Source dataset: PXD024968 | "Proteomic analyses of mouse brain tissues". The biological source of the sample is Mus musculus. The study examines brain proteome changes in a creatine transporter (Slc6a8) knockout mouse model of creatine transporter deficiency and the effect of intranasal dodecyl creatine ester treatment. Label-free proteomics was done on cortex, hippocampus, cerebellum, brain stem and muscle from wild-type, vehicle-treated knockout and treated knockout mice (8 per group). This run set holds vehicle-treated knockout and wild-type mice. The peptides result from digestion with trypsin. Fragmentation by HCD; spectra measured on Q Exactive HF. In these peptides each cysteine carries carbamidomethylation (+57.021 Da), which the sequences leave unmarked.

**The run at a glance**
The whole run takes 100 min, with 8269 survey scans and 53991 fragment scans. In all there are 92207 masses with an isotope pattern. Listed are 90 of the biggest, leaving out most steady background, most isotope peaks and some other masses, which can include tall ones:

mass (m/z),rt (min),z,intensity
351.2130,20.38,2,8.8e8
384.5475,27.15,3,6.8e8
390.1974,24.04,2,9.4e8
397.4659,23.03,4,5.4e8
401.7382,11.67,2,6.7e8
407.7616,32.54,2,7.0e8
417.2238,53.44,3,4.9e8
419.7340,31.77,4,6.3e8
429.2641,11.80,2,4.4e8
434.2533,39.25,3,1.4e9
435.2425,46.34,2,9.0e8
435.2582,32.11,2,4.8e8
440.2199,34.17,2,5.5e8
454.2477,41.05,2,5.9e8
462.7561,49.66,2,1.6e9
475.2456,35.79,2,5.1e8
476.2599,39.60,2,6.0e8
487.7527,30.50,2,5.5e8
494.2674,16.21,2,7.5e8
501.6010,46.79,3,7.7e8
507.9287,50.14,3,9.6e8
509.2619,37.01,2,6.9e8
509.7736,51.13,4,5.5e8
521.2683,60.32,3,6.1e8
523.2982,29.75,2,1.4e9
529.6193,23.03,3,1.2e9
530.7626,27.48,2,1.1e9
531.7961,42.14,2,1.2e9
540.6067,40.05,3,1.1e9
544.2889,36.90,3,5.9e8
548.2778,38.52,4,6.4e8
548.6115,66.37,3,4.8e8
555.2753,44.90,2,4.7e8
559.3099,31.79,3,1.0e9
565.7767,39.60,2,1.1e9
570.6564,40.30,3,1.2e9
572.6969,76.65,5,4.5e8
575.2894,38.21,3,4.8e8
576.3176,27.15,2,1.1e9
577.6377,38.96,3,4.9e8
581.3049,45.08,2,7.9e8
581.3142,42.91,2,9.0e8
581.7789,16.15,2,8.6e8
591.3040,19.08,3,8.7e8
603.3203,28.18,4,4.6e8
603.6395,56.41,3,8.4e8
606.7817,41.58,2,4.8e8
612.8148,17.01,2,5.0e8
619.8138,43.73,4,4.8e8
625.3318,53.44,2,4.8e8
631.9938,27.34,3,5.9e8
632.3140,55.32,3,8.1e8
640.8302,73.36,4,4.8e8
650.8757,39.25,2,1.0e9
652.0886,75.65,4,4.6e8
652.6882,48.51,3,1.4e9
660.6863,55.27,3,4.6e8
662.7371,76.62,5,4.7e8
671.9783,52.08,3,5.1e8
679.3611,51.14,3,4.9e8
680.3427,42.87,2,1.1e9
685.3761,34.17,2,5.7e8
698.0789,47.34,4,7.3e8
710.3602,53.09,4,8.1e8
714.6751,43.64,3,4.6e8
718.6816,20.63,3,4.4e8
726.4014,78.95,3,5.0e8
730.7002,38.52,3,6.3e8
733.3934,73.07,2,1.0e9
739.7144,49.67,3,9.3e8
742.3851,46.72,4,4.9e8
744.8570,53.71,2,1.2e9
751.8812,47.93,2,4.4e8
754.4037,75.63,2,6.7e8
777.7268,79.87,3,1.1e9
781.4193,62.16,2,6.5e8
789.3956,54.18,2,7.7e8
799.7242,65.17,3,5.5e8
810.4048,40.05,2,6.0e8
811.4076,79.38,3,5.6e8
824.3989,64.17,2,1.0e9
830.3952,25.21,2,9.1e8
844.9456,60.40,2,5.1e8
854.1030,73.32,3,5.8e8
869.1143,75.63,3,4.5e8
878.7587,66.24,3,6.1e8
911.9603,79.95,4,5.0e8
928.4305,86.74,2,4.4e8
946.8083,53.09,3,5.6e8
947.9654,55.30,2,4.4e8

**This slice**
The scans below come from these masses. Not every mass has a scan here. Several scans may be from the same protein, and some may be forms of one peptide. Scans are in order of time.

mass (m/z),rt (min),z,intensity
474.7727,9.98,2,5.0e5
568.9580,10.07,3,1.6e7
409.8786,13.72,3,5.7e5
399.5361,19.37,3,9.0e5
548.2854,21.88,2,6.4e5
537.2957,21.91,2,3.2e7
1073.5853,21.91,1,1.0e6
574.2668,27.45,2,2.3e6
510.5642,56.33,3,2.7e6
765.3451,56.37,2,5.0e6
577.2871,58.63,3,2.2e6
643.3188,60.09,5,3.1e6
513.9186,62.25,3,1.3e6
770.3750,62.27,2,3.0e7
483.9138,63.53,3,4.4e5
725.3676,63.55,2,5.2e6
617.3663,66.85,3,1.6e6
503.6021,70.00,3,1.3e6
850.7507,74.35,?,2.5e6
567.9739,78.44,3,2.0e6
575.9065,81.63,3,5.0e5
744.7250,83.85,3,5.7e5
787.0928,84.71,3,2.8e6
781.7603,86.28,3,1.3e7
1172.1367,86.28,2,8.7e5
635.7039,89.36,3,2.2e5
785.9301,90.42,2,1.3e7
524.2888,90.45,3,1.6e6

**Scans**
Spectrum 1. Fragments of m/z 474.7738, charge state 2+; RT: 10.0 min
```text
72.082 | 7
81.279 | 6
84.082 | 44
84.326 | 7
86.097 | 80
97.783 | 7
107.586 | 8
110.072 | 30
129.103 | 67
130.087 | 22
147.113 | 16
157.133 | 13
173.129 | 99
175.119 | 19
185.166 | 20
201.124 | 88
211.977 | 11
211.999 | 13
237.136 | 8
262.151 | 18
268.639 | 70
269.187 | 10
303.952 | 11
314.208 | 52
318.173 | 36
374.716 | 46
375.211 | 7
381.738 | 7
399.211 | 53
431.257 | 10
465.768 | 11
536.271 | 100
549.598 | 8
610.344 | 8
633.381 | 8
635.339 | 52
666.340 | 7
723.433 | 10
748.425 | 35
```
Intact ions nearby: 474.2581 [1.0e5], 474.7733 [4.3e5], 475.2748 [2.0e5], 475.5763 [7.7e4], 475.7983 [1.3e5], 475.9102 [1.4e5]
Annotation: {"y4": 536.271, "a2": 173.129, "b2": 201.124, "immonium L/I": 86.097, "y4++": 268.639, "y3": 399.211, "b3": 314.208, "y5": 635.339, "y6++": 374.716, "y5++": 318.173, "y6": 748.425, "immonium H": 110.072, "y1": 175.119, "y2": 262.151, "precursor-H2O++": 465.768, "y7++": 431.257, "int(VH)": 237.136, "immonium V": 72.082}
Putative peptide: SLLVHHSR
Posterior probability: 99%
Competing matches: nothing close
Protein: Large ribosomal subunit protein uL3-like (Rpl3l, E9PWZ3)

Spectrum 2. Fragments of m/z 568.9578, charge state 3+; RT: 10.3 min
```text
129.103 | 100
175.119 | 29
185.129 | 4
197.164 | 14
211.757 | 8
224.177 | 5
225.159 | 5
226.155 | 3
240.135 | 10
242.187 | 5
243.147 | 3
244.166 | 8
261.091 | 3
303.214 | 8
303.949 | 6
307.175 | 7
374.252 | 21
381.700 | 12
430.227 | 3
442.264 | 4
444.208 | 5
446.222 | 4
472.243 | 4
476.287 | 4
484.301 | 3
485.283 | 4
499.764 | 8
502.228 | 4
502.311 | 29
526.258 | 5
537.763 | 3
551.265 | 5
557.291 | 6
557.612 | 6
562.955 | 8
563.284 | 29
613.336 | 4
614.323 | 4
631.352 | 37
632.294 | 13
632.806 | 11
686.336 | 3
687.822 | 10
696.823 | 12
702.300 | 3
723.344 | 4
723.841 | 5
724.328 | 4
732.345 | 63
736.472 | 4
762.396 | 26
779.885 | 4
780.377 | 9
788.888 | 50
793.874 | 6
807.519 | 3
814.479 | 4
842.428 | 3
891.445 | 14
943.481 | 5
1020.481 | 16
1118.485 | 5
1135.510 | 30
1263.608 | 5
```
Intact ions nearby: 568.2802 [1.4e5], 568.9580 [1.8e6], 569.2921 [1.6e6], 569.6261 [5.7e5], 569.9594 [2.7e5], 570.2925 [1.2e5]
Annotation: {"y12++": 732.345, "y13++": 788.888, "precursor-NH3+++": 563.284, "y1": 175.119, "b6": 762.396, "b6++": 381.700, "y13-NH3++": 780.377, "precursor-H2O+++": 562.955, "y13+++": 526.258, "b2": 242.187, "y12-NH3++": 723.841, "b2-H2O": 224.177, "b2-NH3": 225.159, "y8": 943.481, "y12-H2O++": 723.344, "y13-H2O++": 779.885, "y8++": 472.243, "b7++": 430.227, "b7-NH3": 842.428}
Putative peptide: KIEFPM[+15.9949]PN[+0.9840]EEARAR
Posterior probability: 30%
Competing matches: none of these 70%
Protein: 26S proteasome regulatory subunit 6A (Psmc3, O88685), if the peptide is right

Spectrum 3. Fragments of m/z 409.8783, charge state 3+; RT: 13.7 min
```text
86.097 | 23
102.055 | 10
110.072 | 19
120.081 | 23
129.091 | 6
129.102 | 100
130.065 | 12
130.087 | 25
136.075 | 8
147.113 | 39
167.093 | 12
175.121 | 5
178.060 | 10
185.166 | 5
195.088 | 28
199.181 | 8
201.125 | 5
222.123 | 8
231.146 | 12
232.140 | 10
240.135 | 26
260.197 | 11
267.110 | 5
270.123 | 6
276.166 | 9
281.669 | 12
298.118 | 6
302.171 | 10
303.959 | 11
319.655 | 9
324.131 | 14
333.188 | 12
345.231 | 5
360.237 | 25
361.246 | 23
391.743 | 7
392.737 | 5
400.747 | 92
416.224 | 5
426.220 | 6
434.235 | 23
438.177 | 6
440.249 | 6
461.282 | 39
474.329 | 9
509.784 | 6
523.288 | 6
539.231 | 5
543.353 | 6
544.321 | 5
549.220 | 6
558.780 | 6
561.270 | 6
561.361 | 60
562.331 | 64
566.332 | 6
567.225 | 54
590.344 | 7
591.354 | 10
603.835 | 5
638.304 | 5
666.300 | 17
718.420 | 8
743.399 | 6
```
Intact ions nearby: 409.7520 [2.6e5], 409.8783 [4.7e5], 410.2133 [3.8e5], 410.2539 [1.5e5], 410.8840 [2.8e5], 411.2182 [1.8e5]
Annotation: {"y1-H2O": 129.102, "y5": 562.331, "y4": 461.282, "y1": 147.113, "b2": 195.088, "y3": 360.237, "y1-NH3": 130.087, "immonium H": 110.072, "b6": 666.300, "b3": 324.131, "y5++": 281.669, "a2": 167.093, "y4++": 231.146, "y8+++": 302.171, "immonium E": 102.055, "y7": 718.420, "b5-H2O": 549.220, "y5-H2O": 544.321, "a6": 638.304, "int(TTGR)": 416.224}
Putative peptide: GHEWGVTTGRK
Posterior probability: 99%
Competing matches: nothing close
Protein: Adenylosuccinate synthetase isozyme 1 (Adss1, P28650)

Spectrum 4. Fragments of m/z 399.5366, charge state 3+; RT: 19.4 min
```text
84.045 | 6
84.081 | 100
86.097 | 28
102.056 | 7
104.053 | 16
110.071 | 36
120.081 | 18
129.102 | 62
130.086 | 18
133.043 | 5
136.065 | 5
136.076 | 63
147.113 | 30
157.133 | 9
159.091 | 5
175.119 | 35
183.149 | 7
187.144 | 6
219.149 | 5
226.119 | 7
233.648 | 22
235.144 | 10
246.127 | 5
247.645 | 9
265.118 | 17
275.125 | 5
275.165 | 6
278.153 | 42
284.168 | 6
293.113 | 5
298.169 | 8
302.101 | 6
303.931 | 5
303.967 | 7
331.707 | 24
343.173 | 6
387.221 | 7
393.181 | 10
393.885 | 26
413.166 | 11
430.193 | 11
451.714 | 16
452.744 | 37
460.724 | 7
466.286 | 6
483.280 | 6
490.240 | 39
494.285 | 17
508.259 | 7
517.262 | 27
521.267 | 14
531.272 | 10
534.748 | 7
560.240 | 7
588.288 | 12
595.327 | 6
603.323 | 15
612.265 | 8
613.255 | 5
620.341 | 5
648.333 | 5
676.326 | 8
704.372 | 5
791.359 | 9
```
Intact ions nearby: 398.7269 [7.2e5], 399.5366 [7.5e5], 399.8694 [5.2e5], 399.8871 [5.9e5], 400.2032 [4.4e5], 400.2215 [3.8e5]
Annotation: {"immonium K-NH3": 84.081, "y1-H2O": 129.102, "y2": 278.153, "y1": 147.113, "immonium F": 120.081, "y1-NH3": 130.086, "b8-NH3++": 451.714, "immonium M": 104.053, "y5-NH3": 603.323, "y4": 521.267, "b4-NH3": 413.166, "b4": 430.193, "y3": 393.181, "b6": 676.326, "b5-NH3": 560.240, "immonium E": 102.056, "y9++": 534.748, "immonium E-H2O": 84.045, "y5": 620.341, "a6": 648.333}
Putative peptide: KGEDFVKN[+0.9840]MK
Posterior probability: 99%
Competing matches: nothing close
Protein: Malate dehydrogenase, mitochondrial (Mdh2, P08249)

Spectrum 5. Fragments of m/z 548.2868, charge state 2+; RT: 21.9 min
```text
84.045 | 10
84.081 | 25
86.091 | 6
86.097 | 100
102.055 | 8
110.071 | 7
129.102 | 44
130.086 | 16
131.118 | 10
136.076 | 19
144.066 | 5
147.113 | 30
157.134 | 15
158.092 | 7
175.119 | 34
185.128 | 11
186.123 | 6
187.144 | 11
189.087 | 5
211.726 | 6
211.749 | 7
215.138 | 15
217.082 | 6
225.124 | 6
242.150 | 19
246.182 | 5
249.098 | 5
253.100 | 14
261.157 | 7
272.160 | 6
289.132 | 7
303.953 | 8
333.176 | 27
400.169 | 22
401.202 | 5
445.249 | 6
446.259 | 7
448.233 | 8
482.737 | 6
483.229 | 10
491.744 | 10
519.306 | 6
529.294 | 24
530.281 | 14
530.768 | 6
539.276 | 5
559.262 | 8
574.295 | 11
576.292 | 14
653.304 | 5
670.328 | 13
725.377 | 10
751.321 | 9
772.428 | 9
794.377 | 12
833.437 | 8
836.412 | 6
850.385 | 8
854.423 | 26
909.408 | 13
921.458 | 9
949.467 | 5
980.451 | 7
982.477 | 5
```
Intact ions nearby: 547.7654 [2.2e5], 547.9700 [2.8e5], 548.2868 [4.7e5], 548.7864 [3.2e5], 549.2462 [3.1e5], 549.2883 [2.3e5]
Annotation: {"immonium L/I": 86.097, "y1-H2O": 129.102, "y1": 147.113, "y8": 854.423, "immonium K-NH3": 84.081, "b2": 242.150, "y1-NH3": 130.086, "y9-NH3++": 483.229, "y7": 725.377, "immonium E-H2O": 84.045, "y9++": 491.744, "a9": 921.458, "b7": 751.321, "b8": 850.385, "immonium E": 102.055, "b2-NH3": 225.124, "y8-H2O": 836.412, "y9-H2O++": 482.737, "precursor-H2O++": 539.276, "y2": 246.182, "b9": 949.467, "y9": 982.477}
Putative peptide: IQEAGTEVVK with a sodium ion in place of a proton (+21.982 Da); the site is not settled
Posterior probability: 90%
Competing matches: nothing close
Protein: Malate dehydrogenase, mitochondrial (Mdh2, P08249)

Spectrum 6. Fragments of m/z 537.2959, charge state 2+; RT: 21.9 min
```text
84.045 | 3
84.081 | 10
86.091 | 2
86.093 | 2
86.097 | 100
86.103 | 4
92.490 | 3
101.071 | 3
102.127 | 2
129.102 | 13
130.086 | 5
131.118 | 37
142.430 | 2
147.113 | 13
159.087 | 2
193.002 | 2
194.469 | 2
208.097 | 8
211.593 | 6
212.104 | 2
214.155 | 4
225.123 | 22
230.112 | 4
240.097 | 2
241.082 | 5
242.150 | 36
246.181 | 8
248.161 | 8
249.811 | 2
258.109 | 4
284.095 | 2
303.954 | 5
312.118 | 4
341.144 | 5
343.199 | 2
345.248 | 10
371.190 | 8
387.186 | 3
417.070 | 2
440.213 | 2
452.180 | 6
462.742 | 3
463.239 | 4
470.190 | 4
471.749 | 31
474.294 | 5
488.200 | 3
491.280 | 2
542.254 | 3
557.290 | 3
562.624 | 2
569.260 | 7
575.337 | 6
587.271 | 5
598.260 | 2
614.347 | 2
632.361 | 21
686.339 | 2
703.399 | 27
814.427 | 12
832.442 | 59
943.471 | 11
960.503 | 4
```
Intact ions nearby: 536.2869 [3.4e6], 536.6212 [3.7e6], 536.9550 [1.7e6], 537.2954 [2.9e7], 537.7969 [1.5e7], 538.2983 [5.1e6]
Relative to scan 5, this peptide measures about 21.98 Da lighter. Shared peaks include that scan's b2, y1 and y2. Shifted by that mass: that scan's y7 to 703.399, y8 to 832.442, y9 to 960.503.
Annotation: {"immonium L/I": 86.097, "y8": 832.442, "b2": 242.150, "y9-H2O++": 471.749, "y7": 703.399, "b2-NH3": 225.123, "y6": 632.361, "y1-H2O": 129.102, "y1": 147.113, "y8-H2O": 814.427, "y9-NH3": 943.471, "immonium K-NH3": 84.081, "y3": 345.248, "y2": 246.181, "b3": 371.190, "y5": 575.337, "y4": 474.294, "y1-NH3": 130.086, "a2": 214.155, "int(QE)": 258.109, "int(AGT)": 230.112, "y9": 960.503, "immonium E-H2O": 84.045, "int(GTEV)": 387.186, "immonium Q": 101.071, "int(QE-H2O)": 240.097, "a3": 343.199, "y6-H2O": 614.347, "int(AGT-H2O)": 212.104}
Putative peptide: IQEAGTEVVK
Posterior probability: 99%
Competing matches: nothing close
Protein: Malate dehydrogenase, mitochondrial (Mdh2, P08249)

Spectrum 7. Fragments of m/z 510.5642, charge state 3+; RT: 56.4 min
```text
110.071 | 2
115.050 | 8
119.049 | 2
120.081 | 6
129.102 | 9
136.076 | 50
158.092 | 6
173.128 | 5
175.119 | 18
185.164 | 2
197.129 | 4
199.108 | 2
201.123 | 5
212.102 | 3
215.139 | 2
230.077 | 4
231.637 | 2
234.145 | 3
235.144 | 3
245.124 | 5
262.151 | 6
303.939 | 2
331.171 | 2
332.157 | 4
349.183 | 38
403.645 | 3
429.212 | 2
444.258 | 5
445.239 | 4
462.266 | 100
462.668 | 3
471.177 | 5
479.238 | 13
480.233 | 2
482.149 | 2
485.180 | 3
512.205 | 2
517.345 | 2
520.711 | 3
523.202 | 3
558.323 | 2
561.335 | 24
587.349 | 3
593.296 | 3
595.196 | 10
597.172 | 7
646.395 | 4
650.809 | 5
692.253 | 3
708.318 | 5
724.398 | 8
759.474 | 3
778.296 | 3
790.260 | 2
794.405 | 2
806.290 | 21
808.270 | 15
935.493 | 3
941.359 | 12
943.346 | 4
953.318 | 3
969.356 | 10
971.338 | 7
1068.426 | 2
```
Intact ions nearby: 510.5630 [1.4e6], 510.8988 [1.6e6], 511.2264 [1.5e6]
Annotation: {"y4": 462.266, "y3": 349.183, "y1": 175.119, "y1-NH3": 158.092, "immonium F": 120.081, "y2": 262.151, "y4-H2O": 444.258, "int(LS-CO)": 173.128, "int(LS)": 201.123, "y2-NH3": 245.124, "y4-NH3": 445.239, "y3-NH3": 332.157, "int(DN)": 230.077, "y4++": 231.637, "y5-NH3": 558.323, "y3-H2O": 331.171}
Putative peptide: M[+15.9949]DNAEACFILSSR
Posterior probability: 90%
Competing matches: nothing close
Protein: Potassium channel subfamily T member 2 (Kcnt2, D3Z649)

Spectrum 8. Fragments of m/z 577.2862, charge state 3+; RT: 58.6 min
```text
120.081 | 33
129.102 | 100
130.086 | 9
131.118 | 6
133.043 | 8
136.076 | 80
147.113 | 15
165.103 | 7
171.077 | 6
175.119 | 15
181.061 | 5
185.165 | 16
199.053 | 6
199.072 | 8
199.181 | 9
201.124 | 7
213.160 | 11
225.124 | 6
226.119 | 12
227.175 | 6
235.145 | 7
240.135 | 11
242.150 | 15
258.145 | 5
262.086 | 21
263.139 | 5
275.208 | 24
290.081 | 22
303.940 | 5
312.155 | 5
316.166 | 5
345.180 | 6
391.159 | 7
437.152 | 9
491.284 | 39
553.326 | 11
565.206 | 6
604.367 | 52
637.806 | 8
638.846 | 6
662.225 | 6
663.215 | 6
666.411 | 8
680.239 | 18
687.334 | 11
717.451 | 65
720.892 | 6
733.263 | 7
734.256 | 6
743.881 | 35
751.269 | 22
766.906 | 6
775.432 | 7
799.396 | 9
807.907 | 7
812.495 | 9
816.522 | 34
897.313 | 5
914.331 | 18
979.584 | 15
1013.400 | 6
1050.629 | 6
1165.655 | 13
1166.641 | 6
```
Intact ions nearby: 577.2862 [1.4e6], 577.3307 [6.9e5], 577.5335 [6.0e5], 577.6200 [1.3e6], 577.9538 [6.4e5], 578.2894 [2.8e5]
Annotation: {"y1-H2O": 129.102, "immonium Y": 136.076, "y6": 717.451, "y5": 604.367, "y4": 491.284, "y7": 816.522, "immonium F": 120.081, "y2": 275.208, "b6": 751.269, "b2": 290.081, "a2": 262.086, "b5": 680.239, "b7": 914.331, "int(VL-CO)": 185.165, "y8": 979.584, "y1": 147.113, "y10": 1165.655, "int(EK-H2O)": 240.135, "int(VL)": 213.160, "y1-NH3": 130.086, "int(LL-CO)": 199.181, "b3": 437.152, "a1": 133.043, "int(YV-CO)": 235.145, "int(FQD)": 391.159, "int(LS)": 201.124, "b6-H2O": 733.263, "int(LL)": 227.175, "b5-NH3": 663.215, "b6-NH3": 734.256, "y12++": 720.892, "b4": 565.206, "b8": 1013.400, "y9": 1050.629, "b5-H2O": 662.225, "y11-NH3++": 638.846, "int(SEK)": 345.180, "int(EK)": 258.145, "int(YV)": 263.139, "b7-NH3": 897.313}
Putative peptide: CEFQDAYVLLSEKK
Posterior probability: 99%
Competing matches: nothing close
Protein: 60 kDa heat shock protein, mitochondrial (Hspd1, P63038)

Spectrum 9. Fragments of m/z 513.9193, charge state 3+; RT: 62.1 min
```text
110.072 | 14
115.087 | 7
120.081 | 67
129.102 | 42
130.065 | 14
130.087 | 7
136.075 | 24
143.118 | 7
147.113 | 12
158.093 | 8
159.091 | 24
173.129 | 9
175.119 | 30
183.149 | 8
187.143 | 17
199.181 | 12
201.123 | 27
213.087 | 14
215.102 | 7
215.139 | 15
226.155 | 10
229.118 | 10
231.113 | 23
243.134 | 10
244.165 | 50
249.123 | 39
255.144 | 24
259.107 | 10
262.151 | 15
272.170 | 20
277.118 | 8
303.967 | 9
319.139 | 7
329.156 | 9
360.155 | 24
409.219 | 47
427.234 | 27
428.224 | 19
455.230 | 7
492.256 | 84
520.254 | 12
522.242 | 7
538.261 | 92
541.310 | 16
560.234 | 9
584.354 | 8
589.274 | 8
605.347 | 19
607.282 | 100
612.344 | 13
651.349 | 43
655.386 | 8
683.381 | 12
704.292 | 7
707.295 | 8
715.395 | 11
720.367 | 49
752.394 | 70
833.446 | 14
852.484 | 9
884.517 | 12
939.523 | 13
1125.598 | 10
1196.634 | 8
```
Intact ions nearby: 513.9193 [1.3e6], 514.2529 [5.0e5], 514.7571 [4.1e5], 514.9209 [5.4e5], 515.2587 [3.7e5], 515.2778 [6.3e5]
Annotation: {"y5": 607.282, "y4": 492.256, "immonium F": 120.081, "y6": 720.367, "y1": 175.119, "immonium Y": 136.075, "y2-NH3": 255.144, "y2": 272.170, "y7": 833.446, "b6": 560.234, "y5-H2O": 589.274, "b7": 707.295, "y1-NH3": 158.093, "int(NGF)": 319.139, "b2": 215.102}
Putative peptide: VDSSNGFLIDGYPR
Posterior probability: 99%
Competing matches: nothing close
Protein: Adenylate kinase isoenzyme 1 (Ak1, Q9R0Y5)
Probably mixed in: EFTLEFSR, 2+, precursor 514.75. Ions: y2 262.151, b2 277.118, y3 409.219, y4 538.261, y5 651.349, y6 752.394

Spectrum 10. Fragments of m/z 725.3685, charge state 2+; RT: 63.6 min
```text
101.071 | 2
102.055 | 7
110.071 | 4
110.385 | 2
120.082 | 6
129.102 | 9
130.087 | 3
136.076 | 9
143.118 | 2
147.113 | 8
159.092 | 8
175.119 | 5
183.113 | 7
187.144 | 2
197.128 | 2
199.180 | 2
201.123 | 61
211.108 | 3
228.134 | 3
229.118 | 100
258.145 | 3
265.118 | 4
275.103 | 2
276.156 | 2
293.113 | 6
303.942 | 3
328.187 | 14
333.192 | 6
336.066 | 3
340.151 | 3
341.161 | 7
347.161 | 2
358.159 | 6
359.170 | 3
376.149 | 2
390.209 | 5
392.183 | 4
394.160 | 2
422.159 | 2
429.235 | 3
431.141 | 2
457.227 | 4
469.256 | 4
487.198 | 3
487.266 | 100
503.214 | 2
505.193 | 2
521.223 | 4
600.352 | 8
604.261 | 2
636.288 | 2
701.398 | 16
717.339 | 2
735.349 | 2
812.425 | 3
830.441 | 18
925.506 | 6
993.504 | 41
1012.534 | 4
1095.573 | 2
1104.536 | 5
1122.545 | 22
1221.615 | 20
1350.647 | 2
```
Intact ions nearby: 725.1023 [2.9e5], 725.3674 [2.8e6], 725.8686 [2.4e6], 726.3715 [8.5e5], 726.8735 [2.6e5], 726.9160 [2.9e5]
Annotation: {"b2": 229.118, "y4": 487.266, "a2": 201.123, "y8": 993.504, "y9": 1122.545, "y10": 1221.615, "y7": 830.441, "y6": 701.398, "b3": 328.187, "y1-H2O": 129.102, "immonium Y": 136.076, "y5": 600.352, "immonium W": 159.092, "y1": 147.113, "int(PGW)": 341.161, "immonium E": 102.055, "int(EY)": 293.113, "y2": 333.192, "int(EVE)": 358.159, "y9-H2O": 1104.536, "int(VEY)": 392.183, "y4-H2O": 469.256, "int(EY-CO)": 265.118, "b4": 457.227, "int(EVEY)": 521.223, "b2-H2O": 211.108, "y1-NH3": 130.087, "y7-H2O": 812.425, "int(EVE-H2O)": 340.151, "a4": 429.235, "y11": 1350.647, "int(YET)": 394.160, "int(EYE)": 422.159, "int(YET-H2O)": 376.149, "int(EY-H2O)": 275.103}
Putative peptide: VEVEYETLPGWK
Posterior probability: 99%
Competing matches: nothing close
Protein: Adenylosuccinate synthetase isozyme 1 (Adss1, P28650)

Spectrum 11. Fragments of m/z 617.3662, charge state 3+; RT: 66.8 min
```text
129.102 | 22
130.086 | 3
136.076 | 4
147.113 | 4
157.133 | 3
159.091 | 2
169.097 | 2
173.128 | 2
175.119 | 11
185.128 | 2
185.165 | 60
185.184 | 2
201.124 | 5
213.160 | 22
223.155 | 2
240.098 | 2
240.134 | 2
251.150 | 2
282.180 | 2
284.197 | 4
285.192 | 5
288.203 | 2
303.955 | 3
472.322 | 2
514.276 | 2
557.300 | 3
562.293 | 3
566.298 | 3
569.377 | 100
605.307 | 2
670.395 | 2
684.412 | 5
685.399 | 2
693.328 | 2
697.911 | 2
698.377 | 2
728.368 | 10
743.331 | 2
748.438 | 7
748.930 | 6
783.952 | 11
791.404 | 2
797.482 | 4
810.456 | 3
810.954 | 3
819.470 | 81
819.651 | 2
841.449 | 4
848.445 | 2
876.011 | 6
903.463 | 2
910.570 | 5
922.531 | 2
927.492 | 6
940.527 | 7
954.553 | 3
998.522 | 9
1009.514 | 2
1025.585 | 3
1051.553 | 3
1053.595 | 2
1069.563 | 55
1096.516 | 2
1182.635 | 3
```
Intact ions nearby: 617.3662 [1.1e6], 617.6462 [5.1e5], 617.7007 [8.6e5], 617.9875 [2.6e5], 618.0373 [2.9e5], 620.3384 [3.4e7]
Annotation: {"y5": 569.377, "y15++": 819.470, "a2": 185.165, "b2": 213.160, "y1": 175.119, "y14++": 783.952, "y13++": 748.438, "b9": 940.527, "y16++": 876.011, "y8": 910.570, "y5++": 285.192, "b3": 284.197, "y7": 797.482, "y15-NH3++": 810.954, "y15-H2O++": 810.456, "int(IA-CO)": 157.133, "y2": 288.203, "b10": 1053.595, "y12++": 697.911, "int(PA)": 169.097, "int(PAL)": 282.180, "y4": 472.322, "int(IA)": 185.128}
Putative peptide: VIAATNRVDILDPALLR
Posterior probability: 99%
Competing matches: nothing close
Protein: 26S proteasome regulatory subunit 6A (Psmc3, O88685)

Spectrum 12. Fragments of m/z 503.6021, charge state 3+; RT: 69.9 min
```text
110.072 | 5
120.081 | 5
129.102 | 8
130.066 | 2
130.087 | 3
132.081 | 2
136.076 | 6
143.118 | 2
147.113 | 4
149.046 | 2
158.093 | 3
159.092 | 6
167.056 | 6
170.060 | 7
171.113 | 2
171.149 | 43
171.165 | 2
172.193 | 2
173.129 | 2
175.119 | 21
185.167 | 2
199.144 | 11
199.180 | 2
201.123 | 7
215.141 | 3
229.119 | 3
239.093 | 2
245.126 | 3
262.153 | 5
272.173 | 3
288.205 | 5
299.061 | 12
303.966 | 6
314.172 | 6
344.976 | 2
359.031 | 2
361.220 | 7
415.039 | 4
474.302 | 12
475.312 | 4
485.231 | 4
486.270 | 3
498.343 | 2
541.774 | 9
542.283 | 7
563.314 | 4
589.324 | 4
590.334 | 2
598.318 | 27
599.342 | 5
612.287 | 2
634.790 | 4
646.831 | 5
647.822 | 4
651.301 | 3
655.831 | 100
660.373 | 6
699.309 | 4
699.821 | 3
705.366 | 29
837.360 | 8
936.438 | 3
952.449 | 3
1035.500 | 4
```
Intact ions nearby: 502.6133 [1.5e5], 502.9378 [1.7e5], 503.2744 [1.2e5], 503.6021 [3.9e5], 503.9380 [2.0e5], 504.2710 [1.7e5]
Annotation: {"y12++": 655.831, "a2": 171.149, "y13++": 705.366, "y11++": 598.318, "y1": 175.119, "y4": 474.302, "b2": 199.144, "y10++": 541.774, "int(DL-CO)": 201.123, "y3": 361.220, "y6": 660.373, "b3": 314.172, "y2": 262.153, "y12-H2O++": 646.831, "b10": 1035.500, "y5": 589.324, "y9++": 485.231, "y1-NH3": 158.093, "int(DL)": 229.119, "y9-NH3": 952.449, "y2-NH3": 245.126}
Putative peptide: VVDLLATDADIVSR + a sodium ion in place of a proton (+21.982 Da) (site open)
Posterior probability: 90%
Competing matches: nothing close
Protein: Adenylosuccinate synthetase isozyme 1 (Adss1, P28650)

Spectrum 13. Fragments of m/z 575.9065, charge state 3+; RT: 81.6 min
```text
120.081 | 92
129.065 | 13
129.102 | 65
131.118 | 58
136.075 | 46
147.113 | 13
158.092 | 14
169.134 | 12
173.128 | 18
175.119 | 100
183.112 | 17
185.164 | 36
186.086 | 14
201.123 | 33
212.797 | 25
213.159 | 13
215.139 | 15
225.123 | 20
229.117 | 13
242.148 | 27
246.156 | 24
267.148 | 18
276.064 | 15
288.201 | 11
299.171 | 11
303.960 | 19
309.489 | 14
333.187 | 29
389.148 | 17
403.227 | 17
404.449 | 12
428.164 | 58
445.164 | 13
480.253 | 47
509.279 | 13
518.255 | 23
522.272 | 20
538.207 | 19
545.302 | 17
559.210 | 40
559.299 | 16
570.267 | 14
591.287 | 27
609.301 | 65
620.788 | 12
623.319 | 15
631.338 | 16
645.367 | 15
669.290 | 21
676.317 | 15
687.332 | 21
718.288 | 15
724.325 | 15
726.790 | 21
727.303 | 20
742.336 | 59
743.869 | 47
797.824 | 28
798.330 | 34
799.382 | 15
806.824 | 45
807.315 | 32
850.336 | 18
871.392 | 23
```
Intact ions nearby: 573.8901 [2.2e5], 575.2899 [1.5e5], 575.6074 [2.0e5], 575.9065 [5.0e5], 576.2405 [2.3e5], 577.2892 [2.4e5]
Annotation: {"y1": 175.119, "immonium F": 120.081, "y5": 609.301, "y4": 480.253, "y3": 333.187, "y5-H2O": 591.287, "y2": 246.156, "y7": 871.392, "y11++": 669.290, "b3": 389.148, "y12-NH3++": 718.288, "y6": 724.325, "y1-NH3": 158.092}
Putative peptide: ICDLLSDFDEFSAR + a calcium ion in place of two protons (+37.947 Da) (site open)
Posterior probability: 90%
Competing matches: nothing close
Protein: Adenylosuccinate synthetase isozyme 1 (Adss1, P28650)

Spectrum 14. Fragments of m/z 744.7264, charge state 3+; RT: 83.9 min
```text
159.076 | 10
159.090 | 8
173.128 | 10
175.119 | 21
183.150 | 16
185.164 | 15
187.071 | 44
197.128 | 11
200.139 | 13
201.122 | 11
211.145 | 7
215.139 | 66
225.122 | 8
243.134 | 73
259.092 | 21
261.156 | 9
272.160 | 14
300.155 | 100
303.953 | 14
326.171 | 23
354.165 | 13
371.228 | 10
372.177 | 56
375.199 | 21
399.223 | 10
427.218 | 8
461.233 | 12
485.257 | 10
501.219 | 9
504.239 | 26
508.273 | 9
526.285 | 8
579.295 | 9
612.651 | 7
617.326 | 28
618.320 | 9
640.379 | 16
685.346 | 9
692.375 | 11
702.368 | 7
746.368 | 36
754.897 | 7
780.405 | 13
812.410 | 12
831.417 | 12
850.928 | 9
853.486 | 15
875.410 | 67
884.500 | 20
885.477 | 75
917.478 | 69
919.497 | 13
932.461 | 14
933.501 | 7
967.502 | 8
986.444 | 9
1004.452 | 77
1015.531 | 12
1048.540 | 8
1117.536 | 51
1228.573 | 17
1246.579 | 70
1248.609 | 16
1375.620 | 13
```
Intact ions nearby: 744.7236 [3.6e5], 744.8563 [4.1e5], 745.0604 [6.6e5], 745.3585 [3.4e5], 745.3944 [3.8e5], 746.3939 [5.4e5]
Annotation: {"b3": 300.155, "y16-CH4SO++": 885.477, "y16++": 917.478, "b2": 187.071, "y13-NH3++": 746.368, "int(PLD)": 326.171, "a3": 272.160, "y14-CH4SO++": 780.405, "y2-H2O": 200.139, "y14++": 812.410, "y2-NH3": 201.122, "b4": 399.223, "a4": 371.228, "a2": 159.076, "int(PLDT)": 427.218, "int(PLDTV)": 526.285, "y13++": 754.897, "y8": 933.501}
Putative peptide: GELVPLDTVLDM[+15.9949]LRDAM[+15.9949]LAK
Posterior probability: 90%
Competing matches: nothing close
Protein: Adenylate kinase isoenzyme 1 (Ak1, Q9R0Y5)
Probably mixed in: IEELEEEIEAER, 2+, precursor 744.86. Ions: y1 175.119, b2 243.134, b3 372.177, y3 375.199, b4 485.257, y4 504.239, y5 617.326, y7 875.410, y8 1004.452, y9 1117.536, y10 1246.579, y11 1375.620

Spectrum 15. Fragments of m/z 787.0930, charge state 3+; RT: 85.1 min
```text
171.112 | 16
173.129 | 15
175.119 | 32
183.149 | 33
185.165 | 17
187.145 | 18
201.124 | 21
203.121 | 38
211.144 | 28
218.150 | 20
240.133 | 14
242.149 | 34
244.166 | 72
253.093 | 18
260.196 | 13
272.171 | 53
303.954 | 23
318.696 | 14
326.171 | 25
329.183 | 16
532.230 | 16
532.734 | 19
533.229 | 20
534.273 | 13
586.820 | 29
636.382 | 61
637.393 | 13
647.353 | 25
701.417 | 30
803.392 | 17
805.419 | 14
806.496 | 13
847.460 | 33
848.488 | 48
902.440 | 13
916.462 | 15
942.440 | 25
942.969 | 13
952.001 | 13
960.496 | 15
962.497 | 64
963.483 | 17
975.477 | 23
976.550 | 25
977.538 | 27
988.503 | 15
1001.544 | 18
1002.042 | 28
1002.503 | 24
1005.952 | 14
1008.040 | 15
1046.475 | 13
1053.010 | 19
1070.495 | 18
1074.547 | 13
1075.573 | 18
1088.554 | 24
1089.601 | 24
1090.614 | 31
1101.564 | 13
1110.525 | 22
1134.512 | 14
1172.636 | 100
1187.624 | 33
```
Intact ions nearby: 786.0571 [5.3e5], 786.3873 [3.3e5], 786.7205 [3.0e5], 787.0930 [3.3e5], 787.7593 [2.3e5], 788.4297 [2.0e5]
Annotation: {"y10": 1172.636, "a3": 244.166, "y8": 962.497, "b11": 1187.624, "y7": 847.460, "y1": 175.119, "y10++": 586.820, "int(PLD)": 326.171, "y5": 647.353, "b10": 1088.554, "b9": 975.477, "b2": 201.124, "y9": 1075.573, "a2": 173.129, "y4": 534.273}
Putative peptide: LSAIM[+15.9949]EKGELVPLDTVLDMLR
Posterior probability: 99%
Competing matches: nothing close
Protein: Adenylate kinase isoenzyme 1 (Ak1, Q9R0Y5)

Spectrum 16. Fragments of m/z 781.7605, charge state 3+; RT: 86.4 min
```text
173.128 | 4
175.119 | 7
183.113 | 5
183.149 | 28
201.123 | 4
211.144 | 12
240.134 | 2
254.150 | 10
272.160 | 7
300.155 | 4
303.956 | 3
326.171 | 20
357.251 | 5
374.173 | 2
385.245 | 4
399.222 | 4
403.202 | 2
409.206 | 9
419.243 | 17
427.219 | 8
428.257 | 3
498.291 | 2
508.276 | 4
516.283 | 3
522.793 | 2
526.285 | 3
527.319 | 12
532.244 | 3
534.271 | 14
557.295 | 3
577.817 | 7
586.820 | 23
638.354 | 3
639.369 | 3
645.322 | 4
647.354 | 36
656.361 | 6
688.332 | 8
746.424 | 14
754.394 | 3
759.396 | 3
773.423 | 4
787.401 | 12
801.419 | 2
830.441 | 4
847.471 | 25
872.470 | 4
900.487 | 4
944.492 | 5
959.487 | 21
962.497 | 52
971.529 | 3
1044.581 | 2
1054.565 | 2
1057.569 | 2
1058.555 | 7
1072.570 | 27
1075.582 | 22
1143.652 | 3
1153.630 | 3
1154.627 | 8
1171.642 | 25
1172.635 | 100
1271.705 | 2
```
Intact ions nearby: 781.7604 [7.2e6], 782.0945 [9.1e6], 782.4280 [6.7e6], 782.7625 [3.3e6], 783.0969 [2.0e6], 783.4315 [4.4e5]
Compared with scan 15, the neutral mass is about 16.00 Da lighter. Shared peaks include scan 15's y1, y4, y5, y7, y8, y9, y10 and y10++. Shifted by that mass: scan 15's b9 to 959.487, b10 to 1072.570, b11 to 1171.642.
Annotation: {"y10": 1172.635, "y8": 962.497, "y5": 647.354, "int(PL-CO)": 183.149, "b10": 1072.570, "b11": 1171.642, "y7": 847.471, "y10++": 586.820, "y9": 1075.582, "b9": 959.487, "int(PLD)": 326.171, "y3": 419.243, "y6": 746.424, "y4": 534.271, "int(PL)": 211.144, "b3-H2O": 254.150, "int(PLDT)": 427.219, "y9-NH3": 1058.555, "b3": 272.160, "y1": 175.119, "a4": 357.251, "b2-H2O": 183.113, "y8-H2O": 944.492, "b2": 201.123, "a2": 173.128, "b7": 773.423, "b6": 645.322, "b4": 385.245, "int(GELV)": 399.222, "b8": 830.441, "int(GEL)": 300.155, "int(PLDTVL)": 639.369, "int(PLDTV)": 526.285, "b11-H2O": 1153.630, "b5": 516.283, "int(SAIM)": 403.202, "y9-H2O": 1057.569, "y11": 1271.705, "a10": 1044.581, "int(IME)": 374.173, "b10-H2O": 1054.565}
Putative peptide: LSAIMEKGELVPLDTVLDMLR
Posterior probability: 99%
Competing matches: nothing close
Protein: Adenylate kinase isoenzyme 1 (Ak1, Q9R0Y5)

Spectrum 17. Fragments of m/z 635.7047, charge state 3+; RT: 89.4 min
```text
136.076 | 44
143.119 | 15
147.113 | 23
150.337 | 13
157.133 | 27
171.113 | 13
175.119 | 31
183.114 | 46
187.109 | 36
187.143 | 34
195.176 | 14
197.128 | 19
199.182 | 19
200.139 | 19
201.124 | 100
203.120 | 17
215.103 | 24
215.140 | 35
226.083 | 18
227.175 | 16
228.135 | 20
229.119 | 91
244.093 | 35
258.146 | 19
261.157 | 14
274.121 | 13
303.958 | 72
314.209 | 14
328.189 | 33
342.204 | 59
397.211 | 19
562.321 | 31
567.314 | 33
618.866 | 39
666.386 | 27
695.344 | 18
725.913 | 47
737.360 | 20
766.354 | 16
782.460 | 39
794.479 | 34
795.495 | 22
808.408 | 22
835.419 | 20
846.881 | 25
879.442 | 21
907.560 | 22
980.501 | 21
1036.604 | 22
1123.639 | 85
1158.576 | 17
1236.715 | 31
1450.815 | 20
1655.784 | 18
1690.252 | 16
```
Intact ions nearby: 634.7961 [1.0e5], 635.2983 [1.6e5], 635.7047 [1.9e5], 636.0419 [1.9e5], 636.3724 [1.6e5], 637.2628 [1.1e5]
Annotation: {"a2": 201.124, "b2": 229.119, "y10": 1123.639, "b3": 342.204, "y13++": 725.913, "immonium Y": 136.076, "b7": 782.460, "y11++": 618.866, "int(DV-CO)": 187.109, "y7": 794.479, "y5": 567.314, "int(LDV)": 328.189, "y11": 1236.715, "y10++": 562.321, "y6": 666.386, "int(DV)": 215.103, "y1": 147.113, "y9": 1036.604, "y8": 907.560, "y13": 1450.815, "y3": 397.211, "int(IL-CO)": 199.182, "int(GIS)": 258.146, "int(IL)": 227.175, "int(GI-CO)": 143.119, "a3": 314.209, "int(GI)": 171.113}
Putative peptide: LDILDVLSEIKVGISYK
Posterior probability: 99%
Competing matches: nothing close
Protein: Adenylosuccinate synthetase isozyme 1 (Adss1, P28650)

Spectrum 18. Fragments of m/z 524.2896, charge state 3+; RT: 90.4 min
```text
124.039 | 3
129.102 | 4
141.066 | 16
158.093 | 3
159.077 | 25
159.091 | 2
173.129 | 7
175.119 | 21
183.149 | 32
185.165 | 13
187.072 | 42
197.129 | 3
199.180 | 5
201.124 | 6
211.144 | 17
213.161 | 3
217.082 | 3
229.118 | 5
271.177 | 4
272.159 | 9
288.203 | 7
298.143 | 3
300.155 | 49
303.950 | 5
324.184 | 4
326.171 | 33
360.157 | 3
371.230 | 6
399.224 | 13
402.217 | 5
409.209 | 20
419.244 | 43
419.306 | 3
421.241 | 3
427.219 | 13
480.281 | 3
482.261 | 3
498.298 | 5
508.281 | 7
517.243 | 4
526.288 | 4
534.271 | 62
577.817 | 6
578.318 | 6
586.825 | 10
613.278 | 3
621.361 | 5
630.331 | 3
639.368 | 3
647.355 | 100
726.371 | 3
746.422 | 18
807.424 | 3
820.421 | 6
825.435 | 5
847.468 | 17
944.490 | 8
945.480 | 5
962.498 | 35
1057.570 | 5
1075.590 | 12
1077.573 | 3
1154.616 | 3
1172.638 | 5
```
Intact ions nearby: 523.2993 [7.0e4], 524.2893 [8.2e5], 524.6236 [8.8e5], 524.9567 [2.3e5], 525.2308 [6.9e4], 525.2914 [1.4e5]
Against scan 16, this peptide measures about 772.41 Da lighter. The peaks in common include that scan's y4, y5, y6, y7, y8, y9, y10 and y10++. Moved by the same mass: that scan's b9 to 187.072 (b2 here), b10 to 300.155 (b3 here), b11 to 399.224 (b4 here).
Annotation: {"y5": 647.355, "y4": 534.271, "b3": 300.155, "y3": 419.244, "b2": 187.072, "y8": 962.498, "int(PLD)": 326.171, "int(PL-CO)": 183.149, "a2": 159.077, "y1": 175.119, "y6": 746.422, "y7": 847.468, "int(PL)": 211.144, "b4": 399.224, "int(LV-CO)": 185.165, "int(PLDT)": 427.219, "y9": 1075.590, "y10++": 586.825, "a3": 272.159, "y8-H2O": 944.490, "int(TV-CO)": 173.129, "y2": 288.203, "int(TV)": 201.124, "a4": 371.230, "y10-H2O++ M+1": 578.318, "y10-H2O++": 577.817, "b8": 825.435, "y8-NH3": 945.480, "int(LD)": 229.118, "y3-NH3": 402.217, "y9-H2O": 1057.570, "y10": 1172.638, "y2-NH3": 271.177, "int(PLDTV)": 526.288, "y4-NH3": 517.243, "y5++": 324.184, "y5-NH3": 630.331, "b8-H2O": 807.424, "y10-H2O": 1154.616, "int(VP)": 197.129, "int(PLDTVL)": 639.368, "y1-NH3": 158.093, "int(LV)": 213.161, "int(LDM)": 360.157, "int(DT)": 217.082}
Putative peptide: GELVPLDTVLDMLR
Posterior probability: 99%
Competing matches: nothing close
Protein: Adenylate kinase isoenzyme 1 (Ak1, Q9R0Y5)

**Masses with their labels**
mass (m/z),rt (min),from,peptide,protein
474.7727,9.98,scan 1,SLLVHHSR,Rpl3l
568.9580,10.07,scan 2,KIEFPM[+15.9949]PN[+0.9840]EEARAR (only a guess),"Psmc3, if the peptide is right"
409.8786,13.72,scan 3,GHEWGVTTGRK,Adss1
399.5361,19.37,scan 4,KGEDFVKN[+0.9840]MK,Mdh2
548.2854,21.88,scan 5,IQEAGTEVVK + a sodium ion in place of a proton (+21.982 Da) (site open),Mdh2
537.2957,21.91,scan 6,IQEAGTEVVK,Mdh2
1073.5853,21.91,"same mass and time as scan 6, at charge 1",IQEAGTEVVK,Mdh2
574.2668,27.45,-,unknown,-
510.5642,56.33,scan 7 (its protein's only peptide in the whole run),M[+15.9949]DNAEACFILSSR,Kcnt2 (rests on one peptide)
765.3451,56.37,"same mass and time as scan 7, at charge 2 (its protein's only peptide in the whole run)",M[+15.9949]DNAEACFILSSR,Kcnt2 (rests on one peptide)
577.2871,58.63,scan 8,CEFQDAYVLLSEKK,Hspd1
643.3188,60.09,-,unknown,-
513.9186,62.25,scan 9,VDSSNGFLIDGYPR,Ak1
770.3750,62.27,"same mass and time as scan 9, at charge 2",VDSSNGFLIDGYPR,Ak1
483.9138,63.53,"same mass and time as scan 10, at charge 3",VEVEYETLPGWK,Adss1
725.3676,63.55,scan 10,VEVEYETLPGWK,Adss1
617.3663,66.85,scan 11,VIAATNRVDILDPALLR,Psmc3
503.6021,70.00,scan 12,VVDLLATDADIVSR with a sodium ion in place of a proton (+21.982 Da) (unlocalised),Adss1
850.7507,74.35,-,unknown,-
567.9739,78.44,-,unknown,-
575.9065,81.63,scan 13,"ICDLLSDFDEFSAR, carrying a calcium ion in place of two protons (+37.947 Da) at an undetermined site",Adss1
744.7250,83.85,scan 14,GELVPLDTVLDM[+15.9949]LRDAM[+15.9949]LAK,Ak1
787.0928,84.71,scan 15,LSAIM[+15.9949]EKGELVPLDTVLDMLR,Ak1
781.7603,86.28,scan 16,LSAIMEKGELVPLDTVLDMLR,Ak1
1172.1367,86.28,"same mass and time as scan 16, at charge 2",LSAIMEKGELVPLDTVLDMLR,Ak1
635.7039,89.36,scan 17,LDILDVLSEIKVGISYK,Adss1
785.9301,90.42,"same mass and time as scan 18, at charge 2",GELVPLDTVLDMLR,Ak1
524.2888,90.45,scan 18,GELVPLDTVLDMLR,Ak1

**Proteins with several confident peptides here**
- Scans 3, 10, 12, 13 and 17: 5 peptides of Adenylosuccinate synthetase isozyme 1 (Adss1, P28650). These scans cover residues 49-62, 182-195, 326-336, 364-380 and 399-410 of its 457 residues.
- Scans 4, 5 and 6: 2 peptides of Malate dehydrogenase, mitochondrial (Mdh2, P08249). These scans cover residues 230-239 and 329-338 of its 338 residues.
- Scans 9, 14, 15, 16 and 18: 4 peptides of Adenylate kinase isoenzyme 1 (Ak1, Q9R0Y5). These scans cover residues 57-97 of its 194 residues.